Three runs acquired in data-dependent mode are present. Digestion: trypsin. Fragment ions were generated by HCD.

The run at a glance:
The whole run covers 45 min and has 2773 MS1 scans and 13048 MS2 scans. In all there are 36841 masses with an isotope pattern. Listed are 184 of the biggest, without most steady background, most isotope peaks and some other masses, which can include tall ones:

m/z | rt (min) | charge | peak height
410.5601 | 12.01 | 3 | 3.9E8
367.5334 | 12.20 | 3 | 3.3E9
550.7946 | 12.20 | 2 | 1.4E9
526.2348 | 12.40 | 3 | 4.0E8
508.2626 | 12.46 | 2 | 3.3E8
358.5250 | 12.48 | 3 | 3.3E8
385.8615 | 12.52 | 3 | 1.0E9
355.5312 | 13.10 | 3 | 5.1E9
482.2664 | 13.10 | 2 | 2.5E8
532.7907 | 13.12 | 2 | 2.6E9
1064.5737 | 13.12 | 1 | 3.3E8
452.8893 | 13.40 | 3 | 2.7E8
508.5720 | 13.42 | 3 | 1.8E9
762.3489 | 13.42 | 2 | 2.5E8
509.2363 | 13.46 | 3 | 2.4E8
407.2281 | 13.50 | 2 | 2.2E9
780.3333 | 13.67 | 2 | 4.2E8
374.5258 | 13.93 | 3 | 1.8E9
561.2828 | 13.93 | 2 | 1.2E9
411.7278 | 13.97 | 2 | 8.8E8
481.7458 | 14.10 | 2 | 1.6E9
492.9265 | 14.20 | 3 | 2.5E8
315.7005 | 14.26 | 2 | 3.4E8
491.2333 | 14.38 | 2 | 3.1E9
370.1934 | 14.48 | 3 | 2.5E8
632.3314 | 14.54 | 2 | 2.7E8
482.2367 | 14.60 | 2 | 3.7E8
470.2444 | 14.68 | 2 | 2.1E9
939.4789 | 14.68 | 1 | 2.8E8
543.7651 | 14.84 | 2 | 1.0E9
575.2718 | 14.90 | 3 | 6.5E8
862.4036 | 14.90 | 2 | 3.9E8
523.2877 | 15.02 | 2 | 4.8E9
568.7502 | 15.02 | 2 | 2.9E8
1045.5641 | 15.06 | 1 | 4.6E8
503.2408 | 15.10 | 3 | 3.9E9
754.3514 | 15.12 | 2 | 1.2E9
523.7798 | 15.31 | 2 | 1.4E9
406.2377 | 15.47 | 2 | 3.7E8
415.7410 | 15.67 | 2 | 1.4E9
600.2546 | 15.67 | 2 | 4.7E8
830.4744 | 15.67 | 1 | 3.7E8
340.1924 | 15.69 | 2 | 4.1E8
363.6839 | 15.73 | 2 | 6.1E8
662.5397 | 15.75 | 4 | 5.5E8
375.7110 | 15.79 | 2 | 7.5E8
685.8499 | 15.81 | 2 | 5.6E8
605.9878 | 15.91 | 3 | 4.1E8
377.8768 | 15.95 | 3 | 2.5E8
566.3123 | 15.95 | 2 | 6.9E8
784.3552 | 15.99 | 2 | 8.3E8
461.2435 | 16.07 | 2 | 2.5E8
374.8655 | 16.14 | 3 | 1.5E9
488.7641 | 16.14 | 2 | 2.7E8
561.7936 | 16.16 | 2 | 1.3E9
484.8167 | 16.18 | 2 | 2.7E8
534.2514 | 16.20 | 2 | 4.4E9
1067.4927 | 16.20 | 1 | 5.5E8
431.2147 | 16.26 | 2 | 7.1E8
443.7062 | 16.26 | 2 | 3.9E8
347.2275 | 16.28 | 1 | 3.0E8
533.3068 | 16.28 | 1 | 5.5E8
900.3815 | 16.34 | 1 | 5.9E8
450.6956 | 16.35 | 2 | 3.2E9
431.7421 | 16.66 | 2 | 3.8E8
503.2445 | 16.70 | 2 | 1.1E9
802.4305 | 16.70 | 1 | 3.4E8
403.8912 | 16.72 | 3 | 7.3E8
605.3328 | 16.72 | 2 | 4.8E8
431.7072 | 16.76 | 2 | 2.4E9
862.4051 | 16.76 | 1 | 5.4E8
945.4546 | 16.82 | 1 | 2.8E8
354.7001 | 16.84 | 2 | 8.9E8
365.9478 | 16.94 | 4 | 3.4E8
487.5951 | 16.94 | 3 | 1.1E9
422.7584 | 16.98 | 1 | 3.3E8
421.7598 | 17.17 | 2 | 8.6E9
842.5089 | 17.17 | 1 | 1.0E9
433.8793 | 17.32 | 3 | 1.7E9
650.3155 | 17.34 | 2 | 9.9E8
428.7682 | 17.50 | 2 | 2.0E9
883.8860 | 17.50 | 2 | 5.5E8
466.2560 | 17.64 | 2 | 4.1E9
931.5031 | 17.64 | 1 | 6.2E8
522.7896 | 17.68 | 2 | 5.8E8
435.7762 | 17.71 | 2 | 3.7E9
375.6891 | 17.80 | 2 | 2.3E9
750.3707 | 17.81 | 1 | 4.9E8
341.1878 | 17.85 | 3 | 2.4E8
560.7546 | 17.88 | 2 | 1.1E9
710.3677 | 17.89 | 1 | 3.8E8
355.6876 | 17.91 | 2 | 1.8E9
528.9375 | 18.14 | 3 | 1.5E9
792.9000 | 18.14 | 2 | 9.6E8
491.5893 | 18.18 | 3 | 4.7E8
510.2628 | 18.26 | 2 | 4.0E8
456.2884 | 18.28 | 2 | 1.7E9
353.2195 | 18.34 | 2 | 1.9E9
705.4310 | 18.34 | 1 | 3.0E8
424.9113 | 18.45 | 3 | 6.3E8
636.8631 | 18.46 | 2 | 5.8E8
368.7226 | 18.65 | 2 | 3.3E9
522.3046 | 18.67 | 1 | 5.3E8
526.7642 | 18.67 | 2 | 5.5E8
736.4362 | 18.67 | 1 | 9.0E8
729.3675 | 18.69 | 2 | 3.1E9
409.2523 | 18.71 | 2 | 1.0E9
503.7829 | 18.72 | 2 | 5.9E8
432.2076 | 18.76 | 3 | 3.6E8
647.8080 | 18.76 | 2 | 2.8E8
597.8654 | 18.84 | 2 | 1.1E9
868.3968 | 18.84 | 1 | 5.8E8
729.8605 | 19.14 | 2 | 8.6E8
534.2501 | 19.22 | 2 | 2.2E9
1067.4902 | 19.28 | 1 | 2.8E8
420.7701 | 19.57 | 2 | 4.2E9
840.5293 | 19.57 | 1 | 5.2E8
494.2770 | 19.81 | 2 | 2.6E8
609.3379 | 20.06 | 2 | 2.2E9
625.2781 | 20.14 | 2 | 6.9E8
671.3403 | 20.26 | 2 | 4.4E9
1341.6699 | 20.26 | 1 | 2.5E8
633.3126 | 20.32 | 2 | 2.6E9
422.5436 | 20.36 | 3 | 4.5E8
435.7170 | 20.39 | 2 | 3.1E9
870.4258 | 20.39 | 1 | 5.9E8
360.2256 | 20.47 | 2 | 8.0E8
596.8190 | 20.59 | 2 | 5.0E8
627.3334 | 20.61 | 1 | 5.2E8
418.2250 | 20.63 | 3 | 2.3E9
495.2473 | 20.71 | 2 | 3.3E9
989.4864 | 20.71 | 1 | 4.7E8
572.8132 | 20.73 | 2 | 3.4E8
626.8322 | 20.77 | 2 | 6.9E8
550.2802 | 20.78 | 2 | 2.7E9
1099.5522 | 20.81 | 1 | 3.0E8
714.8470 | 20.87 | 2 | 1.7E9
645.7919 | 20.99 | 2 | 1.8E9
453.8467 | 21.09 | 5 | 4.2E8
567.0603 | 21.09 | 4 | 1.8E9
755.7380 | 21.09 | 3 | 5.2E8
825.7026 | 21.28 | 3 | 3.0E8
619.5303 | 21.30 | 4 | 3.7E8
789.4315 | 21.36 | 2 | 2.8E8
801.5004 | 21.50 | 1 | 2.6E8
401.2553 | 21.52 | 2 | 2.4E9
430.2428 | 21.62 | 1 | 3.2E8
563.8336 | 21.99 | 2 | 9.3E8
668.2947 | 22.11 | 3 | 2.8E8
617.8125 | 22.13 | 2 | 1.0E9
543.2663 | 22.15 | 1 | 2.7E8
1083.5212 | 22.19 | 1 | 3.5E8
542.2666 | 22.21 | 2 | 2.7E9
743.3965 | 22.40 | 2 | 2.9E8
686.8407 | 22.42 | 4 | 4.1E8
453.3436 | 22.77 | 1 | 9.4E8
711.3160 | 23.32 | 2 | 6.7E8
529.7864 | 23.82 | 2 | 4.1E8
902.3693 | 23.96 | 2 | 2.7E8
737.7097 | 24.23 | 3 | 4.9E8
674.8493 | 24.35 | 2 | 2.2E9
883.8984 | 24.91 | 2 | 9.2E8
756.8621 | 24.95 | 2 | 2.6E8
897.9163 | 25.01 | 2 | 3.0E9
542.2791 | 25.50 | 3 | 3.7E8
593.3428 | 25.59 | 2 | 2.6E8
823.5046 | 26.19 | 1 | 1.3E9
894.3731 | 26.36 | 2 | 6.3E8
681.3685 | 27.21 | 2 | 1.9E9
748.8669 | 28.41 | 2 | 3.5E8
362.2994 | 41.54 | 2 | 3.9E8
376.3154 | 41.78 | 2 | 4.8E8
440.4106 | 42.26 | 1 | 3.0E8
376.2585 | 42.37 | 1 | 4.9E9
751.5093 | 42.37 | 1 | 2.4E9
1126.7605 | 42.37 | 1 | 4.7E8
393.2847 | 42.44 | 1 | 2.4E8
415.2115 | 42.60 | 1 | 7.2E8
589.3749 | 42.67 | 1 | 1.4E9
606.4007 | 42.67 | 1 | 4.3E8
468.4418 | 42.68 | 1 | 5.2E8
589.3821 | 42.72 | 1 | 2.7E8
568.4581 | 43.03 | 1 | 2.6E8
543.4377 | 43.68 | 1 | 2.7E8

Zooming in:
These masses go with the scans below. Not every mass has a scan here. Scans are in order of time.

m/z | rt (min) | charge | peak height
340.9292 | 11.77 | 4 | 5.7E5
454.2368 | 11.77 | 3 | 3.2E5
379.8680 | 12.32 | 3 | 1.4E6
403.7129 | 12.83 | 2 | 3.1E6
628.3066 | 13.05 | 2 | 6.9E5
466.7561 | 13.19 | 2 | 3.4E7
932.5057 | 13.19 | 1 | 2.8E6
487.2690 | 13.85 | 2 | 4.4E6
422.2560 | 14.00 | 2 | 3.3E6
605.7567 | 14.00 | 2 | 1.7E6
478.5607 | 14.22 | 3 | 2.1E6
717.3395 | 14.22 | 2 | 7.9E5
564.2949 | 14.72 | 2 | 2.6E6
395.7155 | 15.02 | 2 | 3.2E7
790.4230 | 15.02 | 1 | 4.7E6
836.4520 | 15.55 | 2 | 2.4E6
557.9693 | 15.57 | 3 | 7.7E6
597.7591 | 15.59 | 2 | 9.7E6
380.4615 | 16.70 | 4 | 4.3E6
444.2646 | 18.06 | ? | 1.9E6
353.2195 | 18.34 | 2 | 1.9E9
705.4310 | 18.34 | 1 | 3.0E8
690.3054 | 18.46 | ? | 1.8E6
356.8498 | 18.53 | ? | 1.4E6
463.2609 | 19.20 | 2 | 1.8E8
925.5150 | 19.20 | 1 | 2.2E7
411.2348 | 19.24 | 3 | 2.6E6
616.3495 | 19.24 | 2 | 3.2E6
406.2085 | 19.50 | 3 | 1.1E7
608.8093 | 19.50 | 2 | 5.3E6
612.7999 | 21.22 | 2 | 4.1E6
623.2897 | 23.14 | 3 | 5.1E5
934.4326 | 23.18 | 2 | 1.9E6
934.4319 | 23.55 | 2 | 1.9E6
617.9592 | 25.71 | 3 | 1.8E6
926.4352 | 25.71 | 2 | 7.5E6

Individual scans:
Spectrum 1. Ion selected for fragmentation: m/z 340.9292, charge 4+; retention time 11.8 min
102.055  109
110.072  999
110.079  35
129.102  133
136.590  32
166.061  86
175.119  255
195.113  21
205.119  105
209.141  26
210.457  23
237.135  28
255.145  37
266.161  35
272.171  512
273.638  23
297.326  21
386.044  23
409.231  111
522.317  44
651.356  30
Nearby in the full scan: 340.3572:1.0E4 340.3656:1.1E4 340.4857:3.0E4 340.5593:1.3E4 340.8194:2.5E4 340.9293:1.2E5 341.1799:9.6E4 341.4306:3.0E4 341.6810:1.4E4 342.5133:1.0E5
First choice: VHKDTEELHPR, probability 0.99
Fragment annotation: y1 +R = 175.119; y2 +P = 272.171; y2 2+ = 136.590; y3 +H = 409.231; y3 2+ = 205.119; y4 +L = 522.317; y5 +E = 651.356; b2 +VH = 237.135; y2-NH3 = 255.145; a2 = 209.141; int HK = 266.161; imm(E) = 102.055; imm(H) = 110.072

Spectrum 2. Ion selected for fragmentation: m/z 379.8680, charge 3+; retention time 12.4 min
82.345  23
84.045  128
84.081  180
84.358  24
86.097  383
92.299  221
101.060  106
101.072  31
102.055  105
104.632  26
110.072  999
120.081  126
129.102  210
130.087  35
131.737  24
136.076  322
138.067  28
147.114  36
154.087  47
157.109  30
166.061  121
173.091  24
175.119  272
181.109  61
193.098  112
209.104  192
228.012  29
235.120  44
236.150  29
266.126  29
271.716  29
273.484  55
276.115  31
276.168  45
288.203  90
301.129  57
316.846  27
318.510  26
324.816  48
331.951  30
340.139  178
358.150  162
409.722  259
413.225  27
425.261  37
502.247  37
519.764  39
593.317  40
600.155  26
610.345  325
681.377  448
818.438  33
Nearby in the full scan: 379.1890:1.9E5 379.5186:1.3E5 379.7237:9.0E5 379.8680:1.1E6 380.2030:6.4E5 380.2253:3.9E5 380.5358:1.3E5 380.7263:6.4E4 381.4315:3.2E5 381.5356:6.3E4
First choice: VGYHAGQHIR, probability 0.99
Fragment annotation: y1 +R = 175.119; y2 +I = 288.203; y3 +H = 425.261; y5 +GQ = 610.345; y6 +A = 681.377; y7 +H = 818.438; y7 2+ = 409.722; y7 3+ = 273.484; y9 2+ +GY = 519.764; y1-H2O = 157.109; y5-NH3 = 593.317; a2 = 129.102; int HA-CO = 181.109; int HA = 209.104; int QH = 266.126; int YH = 301.129; int GYH = 358.150; imm(Q-NH3) = 84.045; imm(L/I) = 86.097; imm(Q) = 101.072; imm(H) = 110.072; imm(Y) = 136.076

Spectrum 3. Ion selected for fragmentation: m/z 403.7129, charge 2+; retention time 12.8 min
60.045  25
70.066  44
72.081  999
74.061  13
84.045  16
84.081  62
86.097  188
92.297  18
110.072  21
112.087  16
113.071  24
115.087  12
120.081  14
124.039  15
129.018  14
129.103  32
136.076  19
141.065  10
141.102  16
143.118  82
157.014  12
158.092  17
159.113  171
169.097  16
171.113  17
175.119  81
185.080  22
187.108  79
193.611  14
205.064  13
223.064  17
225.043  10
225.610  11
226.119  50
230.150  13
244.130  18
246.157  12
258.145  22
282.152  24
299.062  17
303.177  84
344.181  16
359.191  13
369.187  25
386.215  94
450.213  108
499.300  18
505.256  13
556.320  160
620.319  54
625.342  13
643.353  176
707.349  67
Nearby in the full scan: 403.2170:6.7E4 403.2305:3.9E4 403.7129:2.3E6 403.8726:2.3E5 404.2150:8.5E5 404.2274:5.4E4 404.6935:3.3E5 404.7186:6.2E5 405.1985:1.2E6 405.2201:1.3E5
First choice: VSGIM(+15.99)GAR, probability 0.99
Fragment annotation: y1 +R = 175.119; y2 +A = 246.157; y3 +G = 303.177; y4 +M(+15.99) = 450.213; y4 2+ = 225.610; y5 2+ +I = 282.152; y6 +G = 620.319; y7 +S = 707.349; b2 +VS = 187.108; b3 +G = 244.130; y1-NH3 = 158.092; y4-CH4SO = 386.215; y4-CH4SO 2+ = 193.611; y5-CH4SO = 499.300; y6-CH4SO = 556.320; y7-CH4SO = 643.353; b2-H2O = 169.097; b3-H2O = 226.119; a2 = 159.113; int GI-CO = 143.118; int GI = 171.113; int M(+15.99)G = 205.064; int SGI = 258.145; imm(S) = 60.045; imm(V) = 72.081; imm(L/I) = 86.097; imm(R-NH3) = 112.087

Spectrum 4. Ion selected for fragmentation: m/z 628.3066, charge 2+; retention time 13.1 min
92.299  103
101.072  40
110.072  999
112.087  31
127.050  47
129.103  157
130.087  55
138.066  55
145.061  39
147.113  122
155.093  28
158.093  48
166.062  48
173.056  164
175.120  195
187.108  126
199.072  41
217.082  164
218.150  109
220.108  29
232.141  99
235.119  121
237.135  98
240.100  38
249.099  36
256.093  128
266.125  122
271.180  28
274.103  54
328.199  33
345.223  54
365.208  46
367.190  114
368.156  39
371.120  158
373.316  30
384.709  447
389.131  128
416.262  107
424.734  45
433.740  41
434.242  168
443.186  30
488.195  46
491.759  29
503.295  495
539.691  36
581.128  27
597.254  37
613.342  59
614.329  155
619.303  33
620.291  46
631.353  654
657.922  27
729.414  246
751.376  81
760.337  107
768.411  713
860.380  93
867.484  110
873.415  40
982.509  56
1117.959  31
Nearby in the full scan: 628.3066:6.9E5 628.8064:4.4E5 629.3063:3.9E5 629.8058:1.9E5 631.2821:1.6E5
First choice: GDTDVHQSALGR, probability 0.99
Fragment annotation: y1 +R = 175.120; y2 +G = 232.141; y3 +L = 345.223; y4 +A = 416.262; y5 +S = 503.295; y6 +Q = 631.353; y7 +H = 768.411; y7 2+ = 384.709; y8 +V = 867.484; y8 2+ = 434.242; y9 +D = 982.509; y9 2+ = 491.759; b2 +GD = 173.056; b3 +T = 274.103; b4 +D = 389.131; b5 +V = 488.195; y1-NH3 = 158.093; y3-NH3 = 328.199; y6-H2O = 613.342; y6-NH3 = 614.329; y7-NH3 = 751.376; b3-H2O = 256.093; b4-H2O = 371.120; b7-H2O 2+ = 368.156; a2 = 145.061; p-H2O 2+ = 619.303; int DT-H2O = 199.072; int DT = 217.082; int VH = 237.135; int HQ = 266.125; imm(Q) = 101.072; imm(H) = 110.072; imm(R-NH3) = 112.087

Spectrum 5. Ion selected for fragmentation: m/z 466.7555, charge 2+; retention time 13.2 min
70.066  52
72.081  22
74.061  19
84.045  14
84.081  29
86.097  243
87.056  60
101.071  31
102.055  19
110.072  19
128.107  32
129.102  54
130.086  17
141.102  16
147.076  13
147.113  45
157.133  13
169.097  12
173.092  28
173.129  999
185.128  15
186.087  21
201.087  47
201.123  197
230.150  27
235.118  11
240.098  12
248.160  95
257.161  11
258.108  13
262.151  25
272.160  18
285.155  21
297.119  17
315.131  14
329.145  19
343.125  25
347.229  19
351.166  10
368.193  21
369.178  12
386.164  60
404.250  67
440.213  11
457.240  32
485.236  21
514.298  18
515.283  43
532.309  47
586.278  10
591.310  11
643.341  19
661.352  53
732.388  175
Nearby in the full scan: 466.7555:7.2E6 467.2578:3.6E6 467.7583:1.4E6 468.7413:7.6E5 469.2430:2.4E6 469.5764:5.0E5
First choice: SLAEQGVTK, probability 0.99
Fragment annotation: y1 +K = 147.113; y2 +T = 248.160; y3 +V = 347.229; y4 +G = 404.250; y5 +Q = 532.309; y6 +E = 661.352; y7 +A = 732.388; b2 +SL = 201.123; b3 +A = 272.160; b6 +EQG = 586.278; y1-H2O = 129.102; y1-NH3 = 130.086; y2-H2O = 230.150; y5-H2O = 514.298; y5-NH3 = 515.283; y6-H2O = 643.341; a2 = 173.129; int LA-CO = 157.133; int AE-CO = 173.092; int LA = 185.128; int QG = 186.087; int AE = 201.087; int EQ-H2O = 240.098; int EQ = 258.108; int QGV = 285.155; int EQG-H2O = 297.119; int EQG = 315.131; int AEQ = 329.145; int AEQG = 386.164; imm(V) = 72.081; imm(T) = 74.061; imm(E-H2O) = 84.045; imm(K-NH3) = 84.081; imm(L/I) = 86.097; imm(Q) = 101.071; imm(E) = 102.055

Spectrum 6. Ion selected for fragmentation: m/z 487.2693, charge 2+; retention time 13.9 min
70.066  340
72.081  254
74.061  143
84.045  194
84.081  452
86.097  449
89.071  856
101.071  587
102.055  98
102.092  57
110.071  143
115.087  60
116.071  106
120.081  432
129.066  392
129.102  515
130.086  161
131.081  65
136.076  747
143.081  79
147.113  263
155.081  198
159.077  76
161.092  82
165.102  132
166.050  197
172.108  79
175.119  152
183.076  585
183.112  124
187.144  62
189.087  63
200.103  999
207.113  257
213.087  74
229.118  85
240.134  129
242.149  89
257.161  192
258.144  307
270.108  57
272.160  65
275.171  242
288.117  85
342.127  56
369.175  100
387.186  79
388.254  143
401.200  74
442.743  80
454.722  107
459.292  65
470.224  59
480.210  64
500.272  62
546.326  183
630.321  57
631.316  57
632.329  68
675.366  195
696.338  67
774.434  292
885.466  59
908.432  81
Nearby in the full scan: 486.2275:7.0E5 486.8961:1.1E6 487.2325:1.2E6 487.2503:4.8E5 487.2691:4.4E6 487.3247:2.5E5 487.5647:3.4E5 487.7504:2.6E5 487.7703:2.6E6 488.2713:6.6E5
First choice: AQVESALQK, probability 0.99
Fragment annotation: y1 +K = 147.113; y2 +Q = 275.171; y3 +L = 388.254; y4 +A = 459.292; y5 +S = 546.326; y6 +E = 675.366; y7 +V = 774.434; b2 +AQ = 200.103; y1-H2O = 129.102; y1-NH3 = 130.086; y2-H2O = 257.161; y2-NH3 = 258.144; y8-NH3 = 885.466; y8-H2O 2+ = 442.743; b2-NH3 = 183.076; a2 = 172.108; int ESA-H2O = 270.108; int SAL = 272.160; int ESA = 288.117; int VESA = 387.186; int ESAL = 401.200; imm(V) = 72.081; imm(E-H2O) = 84.045; imm(K-NH3) = 84.081; imm(L/I) = 86.097; imm(Q) = 101.071; imm(E) = 102.055

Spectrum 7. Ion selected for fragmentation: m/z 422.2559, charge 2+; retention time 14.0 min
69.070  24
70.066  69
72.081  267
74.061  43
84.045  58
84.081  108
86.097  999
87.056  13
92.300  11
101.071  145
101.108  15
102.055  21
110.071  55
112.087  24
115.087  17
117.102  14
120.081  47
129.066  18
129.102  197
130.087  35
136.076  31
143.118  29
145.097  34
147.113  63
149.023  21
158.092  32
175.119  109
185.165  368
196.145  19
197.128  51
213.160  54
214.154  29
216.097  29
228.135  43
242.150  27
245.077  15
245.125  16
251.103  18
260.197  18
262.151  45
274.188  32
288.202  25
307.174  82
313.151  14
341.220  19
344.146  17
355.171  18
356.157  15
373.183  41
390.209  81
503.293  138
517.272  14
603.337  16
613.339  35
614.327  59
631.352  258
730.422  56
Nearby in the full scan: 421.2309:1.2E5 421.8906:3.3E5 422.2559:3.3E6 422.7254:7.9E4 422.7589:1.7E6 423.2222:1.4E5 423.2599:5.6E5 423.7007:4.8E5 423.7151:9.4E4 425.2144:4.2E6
First choice: IVQIQSR, probability 0.99
Fragment annotation: y1 +R = 175.119; y2 +S = 262.151; y3 +Q = 390.209; y4 +I = 503.293; y5 +Q = 631.352; y6 +V = 730.422; b2 +IV = 213.160; b3 +Q = 341.220; y1-NH3 = 158.092; y2-NH3 = 245.125; y3-NH3 = 373.183; y5-H2O = 613.339; y5-NH3 = 614.327; y5-H2O 2+ = 307.174; a2 = 185.165; int QI-CO = 214.154; int QS = 216.097; int VQ = 228.135; int QI = 242.150; imm(V) = 72.081; imm(Q-NH3) = 84.045; imm(L/I) = 86.097; imm(Q) = 101.071; imm(R-NH3) = 112.087

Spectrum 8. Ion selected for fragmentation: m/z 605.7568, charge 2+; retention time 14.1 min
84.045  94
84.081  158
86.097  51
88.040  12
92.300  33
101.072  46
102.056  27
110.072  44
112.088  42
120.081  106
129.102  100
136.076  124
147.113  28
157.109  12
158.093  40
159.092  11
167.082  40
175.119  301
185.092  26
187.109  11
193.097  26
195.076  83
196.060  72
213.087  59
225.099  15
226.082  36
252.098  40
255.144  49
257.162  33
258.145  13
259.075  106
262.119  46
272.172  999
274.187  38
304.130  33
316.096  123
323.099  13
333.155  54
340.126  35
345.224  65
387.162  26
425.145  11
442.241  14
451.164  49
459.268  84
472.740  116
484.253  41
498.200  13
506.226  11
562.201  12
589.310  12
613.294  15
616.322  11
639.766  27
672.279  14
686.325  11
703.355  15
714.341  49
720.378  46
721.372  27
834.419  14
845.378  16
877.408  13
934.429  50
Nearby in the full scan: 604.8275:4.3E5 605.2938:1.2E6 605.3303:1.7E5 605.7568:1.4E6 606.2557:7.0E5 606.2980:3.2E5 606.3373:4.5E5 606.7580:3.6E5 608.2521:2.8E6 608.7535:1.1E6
First choice: EM(+15.99)GYTEPDPR, probability 0.99
Fragment annotation: y1 +R = 175.119; y2 +P = 272.172; y4 +PD = 484.253; y5 +E = 613.294; y6 +T = 714.341; y7 +Y = 877.408; y8 +G = 934.429; y1-H2O = 157.109; y1-NH3 = 158.093; y2-NH3 = 255.144; b2-CH4SO = 213.087; b2-H2O = 259.075; b3-H2O = 316.096; a1 = 102.056; imm(E-H2O) = 84.045; imm(D) = 88.040; imm(R-NH3) = 112.088; imm(Y) = 136.076

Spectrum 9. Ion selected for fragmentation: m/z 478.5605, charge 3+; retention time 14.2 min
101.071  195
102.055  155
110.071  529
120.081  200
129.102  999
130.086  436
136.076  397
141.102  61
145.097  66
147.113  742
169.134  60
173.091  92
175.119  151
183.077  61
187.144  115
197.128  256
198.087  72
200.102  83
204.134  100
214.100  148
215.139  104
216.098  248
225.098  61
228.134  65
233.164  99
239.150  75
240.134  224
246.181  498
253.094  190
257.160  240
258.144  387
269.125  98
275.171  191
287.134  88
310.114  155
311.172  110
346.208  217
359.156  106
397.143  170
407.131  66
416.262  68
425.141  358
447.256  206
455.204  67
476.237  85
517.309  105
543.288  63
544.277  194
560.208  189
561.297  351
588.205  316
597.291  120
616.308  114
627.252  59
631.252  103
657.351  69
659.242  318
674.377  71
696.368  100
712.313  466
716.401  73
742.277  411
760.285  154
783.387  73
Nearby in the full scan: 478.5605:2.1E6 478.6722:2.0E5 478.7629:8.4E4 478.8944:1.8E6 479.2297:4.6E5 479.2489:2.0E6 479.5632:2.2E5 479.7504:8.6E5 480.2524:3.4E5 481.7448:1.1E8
First choice: DGDHYATLNTAQK, probability 0.99
Fragment annotation: y1 +K = 147.113; y2 +Q = 275.171; y3 +A = 346.208; y4 +T = 447.256; y5 +N = 561.297; y6 +L = 674.377; b4 = 425.141; b5 +Y = 588.205; b6 +A = 659.242; b7 +T = 760.285; y1-H2O = 129.102; y1-NH3 = 130.086; y2-H2O = 257.160; y2-NH3 = 258.144; y5-H2O = 543.288; y5-NH3 = 544.277; y6-NH3 = 657.351; b4-H2O = 407.131; b7-H2O = 742.277; a5 = 560.208; int AT-CO = 145.097; int AT = 173.091; int TL-CO = 187.144; int TL-H2O = 197.128; int NT-H2O = 198.087; int AQ = 200.102; int TL = 215.139; int NT = 216.098; int DH-CO = 225.098; int LN = 228.134; int DH = 253.094; int NTA-H2O = 269.125; int NTA = 287.134; int GDH = 310.114; imm(Q) = 101.071; imm(H) = 110.071; imm(Y) = 136.076

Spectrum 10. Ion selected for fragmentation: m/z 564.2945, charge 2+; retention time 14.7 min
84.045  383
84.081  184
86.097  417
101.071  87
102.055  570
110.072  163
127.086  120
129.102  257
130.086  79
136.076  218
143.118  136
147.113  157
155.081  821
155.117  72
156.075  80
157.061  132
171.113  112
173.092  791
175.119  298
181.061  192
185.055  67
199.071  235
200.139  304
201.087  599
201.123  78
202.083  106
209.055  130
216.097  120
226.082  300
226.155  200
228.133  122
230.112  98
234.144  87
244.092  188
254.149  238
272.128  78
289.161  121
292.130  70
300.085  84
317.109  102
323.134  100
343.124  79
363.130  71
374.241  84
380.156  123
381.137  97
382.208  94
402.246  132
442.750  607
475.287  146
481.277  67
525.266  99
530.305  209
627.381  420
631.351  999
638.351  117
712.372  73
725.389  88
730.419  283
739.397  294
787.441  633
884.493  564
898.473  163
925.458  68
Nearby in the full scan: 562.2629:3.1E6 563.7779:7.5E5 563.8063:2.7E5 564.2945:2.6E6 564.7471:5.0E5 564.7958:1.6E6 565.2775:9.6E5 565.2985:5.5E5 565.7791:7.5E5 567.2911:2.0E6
First choice: ENPGVTQLNR, probability 0.99
Fragment annotation: y1 +R = 175.119; y2 +N = 289.161; y3 +L = 402.246; y4 +Q = 530.305; y5 +T = 631.351; y6 +V = 730.419; y7 +G = 787.441; y8 +P = 884.493; y8 2+ = 442.750; b2 +EN = 244.092; b2-H2O = 226.082; b3-H2O = 323.134; b4-H2O = 380.156; b4-NH3 = 381.137; a1 = 102.055; a2 = 216.097; int PG-CO = 127.086; int PG = 155.081; int LN-CO = 200.139; int VT = 201.123; int LN = 228.133; int TQ = 230.112; int PGV = 254.149; imm(E-H2O) = 84.045; imm(L/I) = 86.097; imm(Q) = 101.071

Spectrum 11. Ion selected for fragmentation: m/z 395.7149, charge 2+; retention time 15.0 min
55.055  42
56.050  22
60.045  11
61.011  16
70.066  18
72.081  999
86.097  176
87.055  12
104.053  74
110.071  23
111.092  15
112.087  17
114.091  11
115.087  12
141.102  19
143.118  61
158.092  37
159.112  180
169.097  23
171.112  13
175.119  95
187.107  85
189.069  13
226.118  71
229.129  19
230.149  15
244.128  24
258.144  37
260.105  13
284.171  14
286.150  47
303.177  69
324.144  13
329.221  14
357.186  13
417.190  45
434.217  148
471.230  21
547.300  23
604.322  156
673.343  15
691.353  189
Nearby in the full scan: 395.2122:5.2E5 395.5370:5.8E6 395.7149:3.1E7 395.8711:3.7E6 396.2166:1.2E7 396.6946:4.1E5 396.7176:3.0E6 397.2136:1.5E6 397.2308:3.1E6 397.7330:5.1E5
Against scan 3, the neutral mass is about 16.00 Da lighter. Recurring here: scan 3's b2, b3, y1 and y3. Shifted by that mass: scan 3's y4 to 434.217, y6 to 604.322, y7 to 691.353.
First choice: VSGIMGAR, probability 0.99
Fragment annotation: y1 +R = 175.119; y3 +GA = 303.177; y4 +M = 434.217; y5 +I = 547.300; y6 +G = 604.322; y7 +S = 691.353; b2 +VS = 187.107; b3 +G = 244.128; y1-NH3 = 158.092; y2-NH3 = 229.129; y3-NH3 = 286.150; y4-NH3 = 417.190; y7-H2O = 673.343; b2-H2O = 169.097; b3-H2O = 226.118; a2 = 159.112; int GI-CO = 143.118; int GI = 171.112; int MG = 189.069; int SGI = 258.144; int MGA = 260.105; imm(S) = 60.045; imm(V) = 72.081; imm(L/I) = 86.097; imm(M) = 104.053; imm(R-NH3) = 112.087

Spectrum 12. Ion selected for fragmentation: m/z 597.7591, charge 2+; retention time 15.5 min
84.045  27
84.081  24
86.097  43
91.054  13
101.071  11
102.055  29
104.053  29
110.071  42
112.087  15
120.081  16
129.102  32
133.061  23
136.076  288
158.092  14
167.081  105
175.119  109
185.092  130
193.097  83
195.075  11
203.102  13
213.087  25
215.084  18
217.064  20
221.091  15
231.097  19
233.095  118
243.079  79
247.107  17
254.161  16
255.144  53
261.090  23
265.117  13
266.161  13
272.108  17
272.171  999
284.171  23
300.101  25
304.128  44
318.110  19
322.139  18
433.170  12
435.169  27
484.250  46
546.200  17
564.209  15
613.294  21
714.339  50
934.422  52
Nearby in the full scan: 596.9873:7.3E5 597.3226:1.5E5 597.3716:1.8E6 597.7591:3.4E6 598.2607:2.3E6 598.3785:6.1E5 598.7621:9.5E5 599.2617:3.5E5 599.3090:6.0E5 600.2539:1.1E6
Compared with scan 8, this peptide measures about 16.00 Da lighter. The peaks in common include scan 8's y1, y2, y4, y5, y6 and y8.
First choice: EMGYTEPDPR, probability 0.99
Fragment annotation: y1 +R = 175.119; y2 +P = 272.171; y4 +PD = 484.250; y5 +E = 613.294; y6 +T = 714.339; y8 +GY = 934.422; b2 +EM = 261.090; b3 +G = 318.110; y1-NH3 = 158.092; y2-H2O = 254.161; y2-NH3 = 255.144; b2-H2O = 243.079; b3-H2O = 300.101; b5-H2O = 564.209; a1 = 102.055; a2 = 233.095; int PD-CO = 185.092; int GY-CO = 193.097; int TE-CO = 203.102; int PD = 213.087; int GY = 221.091; int TE = 231.097; int YT-H2O = 247.107; int YT = 265.117; int GYT-H2O = 304.128; int GYT = 322.139; imm(E-H2O) = 84.045; imm(M) = 104.053; imm(R-NH3) = 112.087; imm(Y) = 136.076

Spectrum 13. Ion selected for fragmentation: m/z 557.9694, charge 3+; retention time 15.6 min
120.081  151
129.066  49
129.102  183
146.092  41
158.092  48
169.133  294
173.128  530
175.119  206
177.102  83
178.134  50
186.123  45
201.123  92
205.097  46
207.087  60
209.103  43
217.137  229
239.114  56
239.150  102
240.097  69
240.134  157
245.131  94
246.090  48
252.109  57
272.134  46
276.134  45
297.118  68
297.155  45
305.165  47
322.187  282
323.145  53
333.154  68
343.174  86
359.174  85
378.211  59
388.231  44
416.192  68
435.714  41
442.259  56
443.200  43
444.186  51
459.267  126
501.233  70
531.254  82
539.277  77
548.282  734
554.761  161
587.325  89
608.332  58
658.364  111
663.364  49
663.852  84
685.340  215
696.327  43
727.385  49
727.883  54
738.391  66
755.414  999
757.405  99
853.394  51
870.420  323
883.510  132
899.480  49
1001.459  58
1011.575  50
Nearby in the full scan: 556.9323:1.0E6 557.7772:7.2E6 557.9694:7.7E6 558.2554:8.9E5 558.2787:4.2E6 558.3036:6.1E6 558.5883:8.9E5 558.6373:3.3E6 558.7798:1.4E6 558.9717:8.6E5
First choice: SLQQGFQKPAQAVNR, probability 0.99
Fragment annotation: y1 +R = 175.119; y3 +VN = 388.231; y4 +A = 459.267; y5 +Q = 587.325; y6 +A = 658.364; y7 +P = 755.414; y7 2+ = 378.211; y8 +K = 883.510; y8 2+ = 442.259; y9 +Q = 1011.575; y11 2+ +GF = 608.332; b2 +SL = 201.123; y1-NH3 = 158.092; y2-NH3 = 272.134; y7-NH3 = 738.391; y12-NH3 2+ = 663.852; y13-NH3 2+ = 727.883; b8-H2O = 899.480; a2 = 173.128; int PAQ = 297.155; int QGF = 333.154; imm(F) = 120.081

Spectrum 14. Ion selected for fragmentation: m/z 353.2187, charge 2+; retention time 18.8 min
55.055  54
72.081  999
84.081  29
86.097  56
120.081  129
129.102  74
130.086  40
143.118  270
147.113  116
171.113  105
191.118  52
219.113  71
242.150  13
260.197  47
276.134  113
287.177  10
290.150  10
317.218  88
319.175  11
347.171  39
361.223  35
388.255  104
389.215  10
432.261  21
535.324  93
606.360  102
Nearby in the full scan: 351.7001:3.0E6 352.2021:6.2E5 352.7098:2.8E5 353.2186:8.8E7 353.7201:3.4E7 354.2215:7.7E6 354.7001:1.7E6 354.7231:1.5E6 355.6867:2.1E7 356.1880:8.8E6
First choice: VAFAGLK, probability 0.99
Fragment annotation: y1 +K = 147.113; y2 +L = 260.197; y3 +G = 317.218; y4 +A = 388.255; y5 +F = 535.324; y6 +A = 606.360; b2 +VA = 171.113; b4 +FA = 389.215; y1-H2O = 129.102; y1-NH3 = 130.086; a2 = 143.118; a4 = 361.223; int AF-CO = 191.118; int AF = 219.113; int AGL = 242.150; int FAG = 276.134; int AFA = 290.150; int AFAG = 347.171; imm(V) = 72.081; imm(K-NH3) = 84.081; imm(L/I) = 86.097; imm(F) = 120.081

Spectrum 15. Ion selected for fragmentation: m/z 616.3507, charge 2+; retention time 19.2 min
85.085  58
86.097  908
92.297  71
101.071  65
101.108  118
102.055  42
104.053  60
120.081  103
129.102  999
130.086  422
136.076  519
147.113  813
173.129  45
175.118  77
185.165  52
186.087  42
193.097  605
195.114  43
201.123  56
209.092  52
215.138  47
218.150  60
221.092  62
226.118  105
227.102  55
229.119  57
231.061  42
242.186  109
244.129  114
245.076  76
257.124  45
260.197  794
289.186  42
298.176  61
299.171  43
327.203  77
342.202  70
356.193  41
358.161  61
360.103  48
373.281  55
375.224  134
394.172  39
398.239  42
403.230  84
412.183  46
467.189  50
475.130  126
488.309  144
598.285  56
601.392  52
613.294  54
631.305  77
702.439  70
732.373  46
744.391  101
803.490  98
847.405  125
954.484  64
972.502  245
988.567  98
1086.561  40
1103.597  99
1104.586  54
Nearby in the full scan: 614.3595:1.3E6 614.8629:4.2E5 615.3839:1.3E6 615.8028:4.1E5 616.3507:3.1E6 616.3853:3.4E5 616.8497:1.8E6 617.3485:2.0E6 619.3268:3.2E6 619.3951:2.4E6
First choice: KDGQTTLLDLK, probability 0.99
Fragment annotation: y1 +K = 147.113; y2 +L = 260.197; y3 +D = 375.224; y4 +L = 488.309; y5 +L = 601.392; y6 +T = 702.439; y7 +T = 803.490; y9 +GQ = 988.567; y10 +D = 1103.597; b2 +KD = 244.129; b6 = 631.305; b7 +L = 744.391; b9 +LD = 972.502; y1-H2O = 129.102; y1-NH3 = 130.086; y2-H2O = 242.186; y10-NH3 = 1086.561; b2-H2O = 226.118; b2-NH3 = 227.102; b4-NH3 = 412.183; b6-H2O = 613.294; b9-H2O = 954.484; a1 = 101.108; int GQ = 186.087; int LD-CO = 201.123; int TL = 215.138; int LD = 229.119; int LLD = 342.202; imm(L/I) = 86.097; imm(Q) = 101.071

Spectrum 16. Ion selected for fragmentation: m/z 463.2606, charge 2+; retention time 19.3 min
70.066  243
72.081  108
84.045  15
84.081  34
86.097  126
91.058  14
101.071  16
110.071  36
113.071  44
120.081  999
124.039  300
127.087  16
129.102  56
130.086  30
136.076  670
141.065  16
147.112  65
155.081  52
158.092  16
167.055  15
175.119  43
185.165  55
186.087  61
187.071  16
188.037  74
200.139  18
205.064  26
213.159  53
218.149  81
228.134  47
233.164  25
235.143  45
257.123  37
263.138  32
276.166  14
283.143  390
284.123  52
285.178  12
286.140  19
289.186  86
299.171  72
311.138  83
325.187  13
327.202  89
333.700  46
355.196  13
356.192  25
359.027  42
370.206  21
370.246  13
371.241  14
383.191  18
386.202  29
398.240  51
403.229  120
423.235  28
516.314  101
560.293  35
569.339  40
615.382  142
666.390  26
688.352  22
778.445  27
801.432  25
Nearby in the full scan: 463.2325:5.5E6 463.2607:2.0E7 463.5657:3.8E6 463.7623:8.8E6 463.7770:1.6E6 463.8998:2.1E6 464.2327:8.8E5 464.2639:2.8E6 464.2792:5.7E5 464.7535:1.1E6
First choice: FYVINAAK, probability 0.99
Fragment annotation: y1 +K = 147.112; y2 +A = 218.149; y3 +A = 289.186; y4 +N = 403.229; y5 +I = 516.314; y6 +V = 615.382; y7 +Y = 778.445; b2 +FY = 311.138; y1-H2O = 129.102; y1-NH3 = 130.086; y2-H2O = 200.139; y4-NH3 = 386.202; a2 = 283.143; int NA-CO = 158.092; int VI-CO = 185.165; int NA = 186.087; int VI = 213.159; int IN = 228.134; int YV-CO = 235.143; int NAA = 257.123; int YV = 263.138; int INA = 299.171; int VIN = 327.202; int INAA = 370.206; int VINA = 398.240; imm(V) = 72.081; imm(K-NH3) = 84.081; imm(L/I) = 86.097; imm(F) = 120.081; imm(Y) = 136.076

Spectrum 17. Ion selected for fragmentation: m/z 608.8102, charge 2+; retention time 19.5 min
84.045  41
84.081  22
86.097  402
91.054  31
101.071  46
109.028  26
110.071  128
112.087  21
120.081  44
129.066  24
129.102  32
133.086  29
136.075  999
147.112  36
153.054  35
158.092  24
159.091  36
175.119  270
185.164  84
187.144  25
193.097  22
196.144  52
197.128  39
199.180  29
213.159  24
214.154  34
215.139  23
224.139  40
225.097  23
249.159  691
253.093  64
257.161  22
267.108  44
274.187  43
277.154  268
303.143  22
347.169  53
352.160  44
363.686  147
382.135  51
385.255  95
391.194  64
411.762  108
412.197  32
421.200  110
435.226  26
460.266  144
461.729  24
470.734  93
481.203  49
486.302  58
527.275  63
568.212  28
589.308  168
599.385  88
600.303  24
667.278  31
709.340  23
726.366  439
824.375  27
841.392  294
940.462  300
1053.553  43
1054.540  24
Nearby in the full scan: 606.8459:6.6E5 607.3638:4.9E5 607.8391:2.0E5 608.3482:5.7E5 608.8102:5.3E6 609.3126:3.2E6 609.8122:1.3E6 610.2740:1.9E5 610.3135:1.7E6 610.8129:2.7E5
First choice: YLVDHEWVR, probability 0.99
Fragment annotation: y1 +R = 175.119; y2 +V = 274.187; y3 +W = 460.266; y4 +E = 589.308; y5 +H = 726.366; y5 2+ = 363.686; y6 +D = 841.392; y6 2+ = 421.200; y7 +V = 940.462; y7 2+ = 470.734; y8 +L = 1053.553; y8 2+ = 527.275; b2 +YL = 277.154; y1-NH3 = 158.092; y2-NH3 = 257.161; y5-NH3 = 709.340; y6-H2O 2+ = 412.197; y7-H2O 2+ = 461.729; a2 = 249.159; int LV-CO = 185.164; int LV = 213.159; int DH-CO = 225.097; int DH = 253.093; int HE = 267.108; int VDH = 352.160; int DHE = 382.135; int VDHE = 481.203; int DHEW = 568.212; imm(E-H2O) = 84.045; imm(L/I) = 86.097; imm(H) = 110.071; imm(R-NH3) = 112.087; imm(Y) = 136.075; imm(W) = 159.091

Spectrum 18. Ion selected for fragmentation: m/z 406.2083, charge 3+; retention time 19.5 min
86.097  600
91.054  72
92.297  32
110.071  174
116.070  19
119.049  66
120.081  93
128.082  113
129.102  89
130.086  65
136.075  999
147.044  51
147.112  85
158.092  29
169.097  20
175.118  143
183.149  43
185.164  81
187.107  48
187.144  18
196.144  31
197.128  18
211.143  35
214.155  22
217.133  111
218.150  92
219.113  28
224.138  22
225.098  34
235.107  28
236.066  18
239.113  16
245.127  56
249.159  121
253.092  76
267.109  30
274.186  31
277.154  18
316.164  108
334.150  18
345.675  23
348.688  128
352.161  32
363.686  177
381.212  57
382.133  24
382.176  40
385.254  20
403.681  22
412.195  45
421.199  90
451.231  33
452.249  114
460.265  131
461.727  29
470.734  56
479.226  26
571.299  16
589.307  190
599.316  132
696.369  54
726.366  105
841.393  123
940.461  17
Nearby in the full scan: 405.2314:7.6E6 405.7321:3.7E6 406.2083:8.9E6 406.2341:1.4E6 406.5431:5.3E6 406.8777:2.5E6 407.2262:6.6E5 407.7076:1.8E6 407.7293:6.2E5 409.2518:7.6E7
The same neutral mass as scan 17, at another charge and at about the same time. Shared peaks include that scan's y3, y4, y5, y5 2+, y6, y6 2+, y7 and y7 2+.
First choice: YLVDHEWVR, probability 0.99
Fragment annotation: y1 +R = 175.118; y2 +V = 274.186; y3 +W = 460.265; y4 +E = 589.307; y5 +H = 726.366; y5 2+ = 363.686; y6 +D = 841.393; y6 2+ = 421.199; y7 +V = 940.461; y7 2+ = 470.734; b2 +YL = 277.154; y1-NH3 = 158.092; y4-H2O = 571.299; y6-H2O 2+ = 412.195; y7-H2O 2+ = 461.727; a2 = 249.159; int DH-CO = 225.098; int HE-CO = 239.113; int DH = 253.092; int HE = 267.109; int VDH = 352.161; int DHE = 382.133; imm(L/I) = 86.097; imm(H) = 110.071; imm(Y) = 136.075
Probably co-isolated: LPFAYAK, 2+, precursor 405.23. Ions: y1 = 147.112; b2 = 211.143; y2 = 218.150; y3 = 381.212; y4 = 452.249; y5 = 599.316; y6 = 696.369

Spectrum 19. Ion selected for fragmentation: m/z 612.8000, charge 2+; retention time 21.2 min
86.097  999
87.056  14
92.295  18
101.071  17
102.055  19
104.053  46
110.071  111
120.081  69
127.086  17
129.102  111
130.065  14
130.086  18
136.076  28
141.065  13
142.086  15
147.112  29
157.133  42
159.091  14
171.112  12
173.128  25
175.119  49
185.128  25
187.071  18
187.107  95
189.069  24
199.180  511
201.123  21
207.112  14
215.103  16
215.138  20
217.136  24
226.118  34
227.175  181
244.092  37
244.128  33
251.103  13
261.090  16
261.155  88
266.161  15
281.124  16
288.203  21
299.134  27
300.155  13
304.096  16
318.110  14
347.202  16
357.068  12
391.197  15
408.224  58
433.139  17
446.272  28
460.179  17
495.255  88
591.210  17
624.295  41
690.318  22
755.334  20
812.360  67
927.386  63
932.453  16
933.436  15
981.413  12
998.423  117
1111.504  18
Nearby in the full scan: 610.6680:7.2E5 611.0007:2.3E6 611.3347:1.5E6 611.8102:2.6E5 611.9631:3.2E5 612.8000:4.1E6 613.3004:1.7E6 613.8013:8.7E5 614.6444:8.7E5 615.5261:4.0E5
First choice: LLADGMESFNK, probability 0.99
Fragment annotation: y1 +K = 147.112; y2 +N = 261.155; y3 +F = 408.224; y4 +S = 495.255; y5 +E = 624.295; y6 +M = 755.334; y7 +G = 812.360; y8 +D = 927.386; y9 +A = 998.423; y10 +L = 1111.504; b2 +LL = 227.175; y1-H2O = 129.102; y1-NH3 = 130.086; y2-NH3 = 244.128; y3-NH3 = 391.197; a2 = 199.180; int LA-CO = 157.133; int LA = 185.128; int AD = 187.071; int GM = 189.069; int ADG = 244.092; int ME = 261.090; int LAD = 300.155; int DGM = 304.096; int GME = 318.110; int DGME = 433.139; imm(L/I) = 86.097; imm(N) = 87.056; imm(E) = 102.055; imm(M) = 104.053; imm(F) = 120.081

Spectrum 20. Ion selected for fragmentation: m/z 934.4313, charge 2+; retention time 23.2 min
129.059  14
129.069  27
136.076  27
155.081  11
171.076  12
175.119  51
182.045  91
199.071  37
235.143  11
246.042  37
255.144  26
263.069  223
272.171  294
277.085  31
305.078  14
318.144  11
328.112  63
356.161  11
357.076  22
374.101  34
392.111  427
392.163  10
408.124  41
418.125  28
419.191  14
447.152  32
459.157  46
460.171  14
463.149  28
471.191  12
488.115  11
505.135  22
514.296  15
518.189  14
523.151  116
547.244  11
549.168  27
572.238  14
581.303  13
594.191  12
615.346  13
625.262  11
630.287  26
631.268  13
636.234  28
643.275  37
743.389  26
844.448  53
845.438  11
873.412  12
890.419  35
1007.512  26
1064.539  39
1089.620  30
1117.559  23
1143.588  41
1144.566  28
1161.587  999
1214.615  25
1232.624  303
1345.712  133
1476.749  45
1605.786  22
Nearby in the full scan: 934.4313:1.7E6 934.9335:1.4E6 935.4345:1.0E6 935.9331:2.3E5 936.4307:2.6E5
First choice: DM(+15.99)EMLAPGYTQTLEPR, probability 0.99
Fragment annotation: y1 +R = 175.119; y2 +P = 272.171; y4 +LE = 514.296; y5 +T = 615.346; y7 +TQ = 844.448; y8 +Y = 1007.512; y9 +G = 1064.539; y10 +P = 1161.587; y11 +A = 1232.624; y12 +L = 1345.712; y13 +M = 1476.749; y14 +E = 1605.786; b2 +DM(+15.99) = 263.069; b3 +E = 392.111; b4 +M = 523.151; b5 +L = 636.234; y2-NH3 = 255.144; y10-NH3 = 1144.566; y11-H2O = 1214.615; b2-CH4SO = 199.071; b3-CH4SO = 328.112; b3-H2O = 374.101; b4-CH4SO = 459.157; b5-CH4SO = 572.238; b6-CH4SO = 643.275; int PG = 155.081; int M(+15.99)E = 277.085; int PGY = 318.144; int M(+15.99)EM = 408.124; int PGYT = 419.191; imm(Y) = 136.076

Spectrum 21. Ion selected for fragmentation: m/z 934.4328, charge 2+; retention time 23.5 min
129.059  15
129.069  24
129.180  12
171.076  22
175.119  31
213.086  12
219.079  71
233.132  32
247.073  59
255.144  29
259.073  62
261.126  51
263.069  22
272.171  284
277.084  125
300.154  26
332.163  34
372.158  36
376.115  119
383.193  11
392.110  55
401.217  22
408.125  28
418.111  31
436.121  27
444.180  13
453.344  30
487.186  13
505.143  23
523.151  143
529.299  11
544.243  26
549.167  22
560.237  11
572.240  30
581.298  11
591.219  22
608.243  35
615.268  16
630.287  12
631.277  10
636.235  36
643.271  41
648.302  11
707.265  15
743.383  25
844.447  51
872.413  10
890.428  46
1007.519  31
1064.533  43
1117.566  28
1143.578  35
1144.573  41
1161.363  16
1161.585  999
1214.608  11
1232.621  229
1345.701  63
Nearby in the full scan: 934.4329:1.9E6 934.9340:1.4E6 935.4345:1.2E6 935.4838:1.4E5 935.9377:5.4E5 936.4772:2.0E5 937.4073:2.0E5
Same precursor as scan 20 and at about the same time. A modification may sit on another residue here, which would move the fragments between the two sites. Shared peaks include scan 20's y1, y2, y7, y8, y9, y10, y11 and y12.
First choice: DMEM(+15.99)LAPGYTQTLEPR, probability 0.70; DM(+15.99)EMLAPGYTQTLEPR, probability 0.25
The site of the modification is ambiguous.
Fragment annotation for the leading candidate: y1 +R = 175.119; y2 +P = 272.171; y3 +E = 401.217; y7 = 844.447; y8 +Y = 1007.519; y9 +G = 1064.533; y10 +P = 1161.585; y10 2+ = 581.298; y11 +A = 1232.621; y12 +L = 1345.701; b2 +DM = 247.073; b3 +E = 376.115; b4 +M(+15.99) = 523.151; b5 +L = 636.235; b6 +A = 707.265; y2-NH3 = 255.144; y10-H2O = 1143.578; y10-NH3 = 1144.573; y11-H2O = 1214.608; b4-H2O = 505.143; b5-CH4SO = 572.240; b6-CH4SO = 643.271; a2 = 219.079; a5 = 608.243; int M(+15.99)L-CO = 233.132; int EM(+15.99)-H2O = 259.073; int M(+15.99)L = 261.126; int EM(+15.99) = 277.084; int M(+15.99)LA = 332.163; int MEM(+15.99) = 408.125

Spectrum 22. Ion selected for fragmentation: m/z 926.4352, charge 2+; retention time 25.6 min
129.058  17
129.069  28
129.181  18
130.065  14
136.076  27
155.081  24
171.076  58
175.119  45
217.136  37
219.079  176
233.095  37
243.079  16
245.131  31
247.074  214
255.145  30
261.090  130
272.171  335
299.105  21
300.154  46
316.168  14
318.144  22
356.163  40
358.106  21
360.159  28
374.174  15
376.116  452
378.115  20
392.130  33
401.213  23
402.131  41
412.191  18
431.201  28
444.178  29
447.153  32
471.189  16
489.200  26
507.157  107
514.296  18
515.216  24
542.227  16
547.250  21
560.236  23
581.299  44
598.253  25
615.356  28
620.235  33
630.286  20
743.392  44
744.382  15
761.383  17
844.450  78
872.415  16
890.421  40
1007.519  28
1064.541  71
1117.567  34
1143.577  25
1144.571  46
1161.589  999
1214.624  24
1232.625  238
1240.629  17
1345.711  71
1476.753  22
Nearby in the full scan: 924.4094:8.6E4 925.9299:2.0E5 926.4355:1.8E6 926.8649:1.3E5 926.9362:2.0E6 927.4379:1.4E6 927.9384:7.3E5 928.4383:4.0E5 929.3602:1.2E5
Relative to scan 20, this peptide measures about 15.99 Da lighter. Shared peaks include scan 20's y4, y7, y8, y9, y10, y11, y12 and y13. Moved by the same mass: scan 20's b2 to 247.074, b3 to 376.116, b4 to 507.157, b5 to 620.235.
First choice: DMEMLAPGYTQTLEPR, probability 0.99
Fragment annotation: y1 +R = 175.119; y2 +P = 272.171; y3 +E = 401.213; y4 +L = 514.296; y7 +TQT = 844.450; y8 +Y = 1007.519; y9 +G = 1064.541; y10 +P = 1161.589; y10 2+ = 581.299; y11 +A = 1232.625; y12 +L = 1345.711; y13 +M = 1476.753; b2 +DM = 247.074; b3 +E = 376.116; b4 +M = 507.157; b5 +L = 620.235; y2-NH3 = 255.145; y10-H2O = 1143.577; y10-NH3 = 1144.571; y11-H2O = 1214.624; b3-H2O = 358.106; a2 = 219.079; int PG = 155.081; int ML-CO = 217.136; int ME-CO = 233.095; int ME-H2O = 243.079; int ML = 245.131; int ME = 261.090; int MLA = 316.168; int PGY = 318.144; int EML-H2O = 356.163; int EML = 374.174; int MEM = 392.130; int PGYTQ = 547.250; imm(Y) = 136.076

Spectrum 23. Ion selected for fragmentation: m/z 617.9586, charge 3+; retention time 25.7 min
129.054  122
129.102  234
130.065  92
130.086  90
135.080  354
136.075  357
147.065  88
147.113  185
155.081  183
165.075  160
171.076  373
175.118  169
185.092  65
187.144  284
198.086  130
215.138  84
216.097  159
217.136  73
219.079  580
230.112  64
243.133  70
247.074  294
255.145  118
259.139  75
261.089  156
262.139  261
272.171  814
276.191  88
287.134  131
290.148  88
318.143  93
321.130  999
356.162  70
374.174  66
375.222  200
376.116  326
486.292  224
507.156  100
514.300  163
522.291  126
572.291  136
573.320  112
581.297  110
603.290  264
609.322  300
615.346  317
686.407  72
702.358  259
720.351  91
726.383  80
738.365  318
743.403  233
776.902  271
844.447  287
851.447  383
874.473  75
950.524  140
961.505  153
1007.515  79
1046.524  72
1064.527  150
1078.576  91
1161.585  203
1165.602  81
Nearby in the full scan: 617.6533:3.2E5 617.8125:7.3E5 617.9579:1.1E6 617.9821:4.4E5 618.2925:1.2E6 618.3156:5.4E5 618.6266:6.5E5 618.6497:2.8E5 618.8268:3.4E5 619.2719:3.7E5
Same neutral mass as scan 22, in a different charge state and at about the same time. The peaks in common include scan 22's y1, y2, y4, y7, y8, y9, y10 and y10 2+.
First choice: DMEMLAPGYTQTLEPR, probability 0.99
Fragment annotation: y1 +R = 175.118; y2 +P = 272.171; y4 +LE = 514.300; y5 +T = 615.346; y6 +Q = 743.403; y7 +T = 844.447; y8 +Y = 1007.515; y9 +G = 1064.527; y10 +P = 1161.585; y10 2+ = 581.297; b2 +DM = 247.074; b3 +E = 376.116; b4 +M = 507.156; y2-NH3 = 255.145; y6-NH3 = 726.383; y9-H2O = 1046.524; y10-H2O 2+ = 572.291; a2 = 219.079; int PGY = 318.143; int EML-H2O = 356.162; int EML = 374.174; imm(Y) = 136.075

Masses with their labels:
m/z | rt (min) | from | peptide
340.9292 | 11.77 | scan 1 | VHKDTEELHPR
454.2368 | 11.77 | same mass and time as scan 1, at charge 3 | VHKDTEELHPR
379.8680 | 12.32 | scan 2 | VGYHAGQHIR
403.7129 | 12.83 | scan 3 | VSGIM(+15.99)GAR
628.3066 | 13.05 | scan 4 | GDTDVHQSALGR
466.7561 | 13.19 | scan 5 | SLAEQGVTK
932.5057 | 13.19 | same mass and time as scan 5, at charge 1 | SLAEQGVTK
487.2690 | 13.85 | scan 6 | AQVESALQK
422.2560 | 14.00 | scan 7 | IVQIQSR
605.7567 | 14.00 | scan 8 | EM(+15.99)GYTEPDPR
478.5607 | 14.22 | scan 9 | DGDHYATLNTAQK
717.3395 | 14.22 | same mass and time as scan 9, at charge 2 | DGDHYATLNTAQK
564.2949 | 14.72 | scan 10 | ENPGVTQLNR
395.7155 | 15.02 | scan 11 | VSGIMGAR
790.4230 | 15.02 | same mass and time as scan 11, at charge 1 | VSGIMGAR
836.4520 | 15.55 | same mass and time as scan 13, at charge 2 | SLQQGFQKPAQAVNR
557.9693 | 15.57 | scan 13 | SLQQGFQKPAQAVNR
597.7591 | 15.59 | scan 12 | EMGYTEPDPR
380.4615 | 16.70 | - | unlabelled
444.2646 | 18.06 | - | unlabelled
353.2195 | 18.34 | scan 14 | VAFAGLK
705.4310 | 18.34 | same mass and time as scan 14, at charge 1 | VAFAGLK
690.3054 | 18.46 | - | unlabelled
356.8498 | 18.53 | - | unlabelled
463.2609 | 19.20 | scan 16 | FYVINAAK
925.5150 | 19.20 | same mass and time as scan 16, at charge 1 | FYVINAAK
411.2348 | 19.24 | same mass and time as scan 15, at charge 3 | KDGQTTLLDLK
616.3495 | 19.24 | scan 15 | KDGQTTLLDLK
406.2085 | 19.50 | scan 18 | YLVDHEWVR
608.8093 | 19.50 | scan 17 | YLVDHEWVR
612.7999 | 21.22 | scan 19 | LLADGMESFNK
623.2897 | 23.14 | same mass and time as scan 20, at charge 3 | DM(+15.99)EMLAPGYTQTLEPR
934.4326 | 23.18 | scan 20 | DM(+15.99)EMLAPGYTQTLEPR
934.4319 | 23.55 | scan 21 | DMEM(+15.99)LAPGYTQTLEPR (site uncertain)
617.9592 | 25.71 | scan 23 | DMEMLAPGYTQTLEPR
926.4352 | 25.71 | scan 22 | DMEMLAPGYTQTLEPR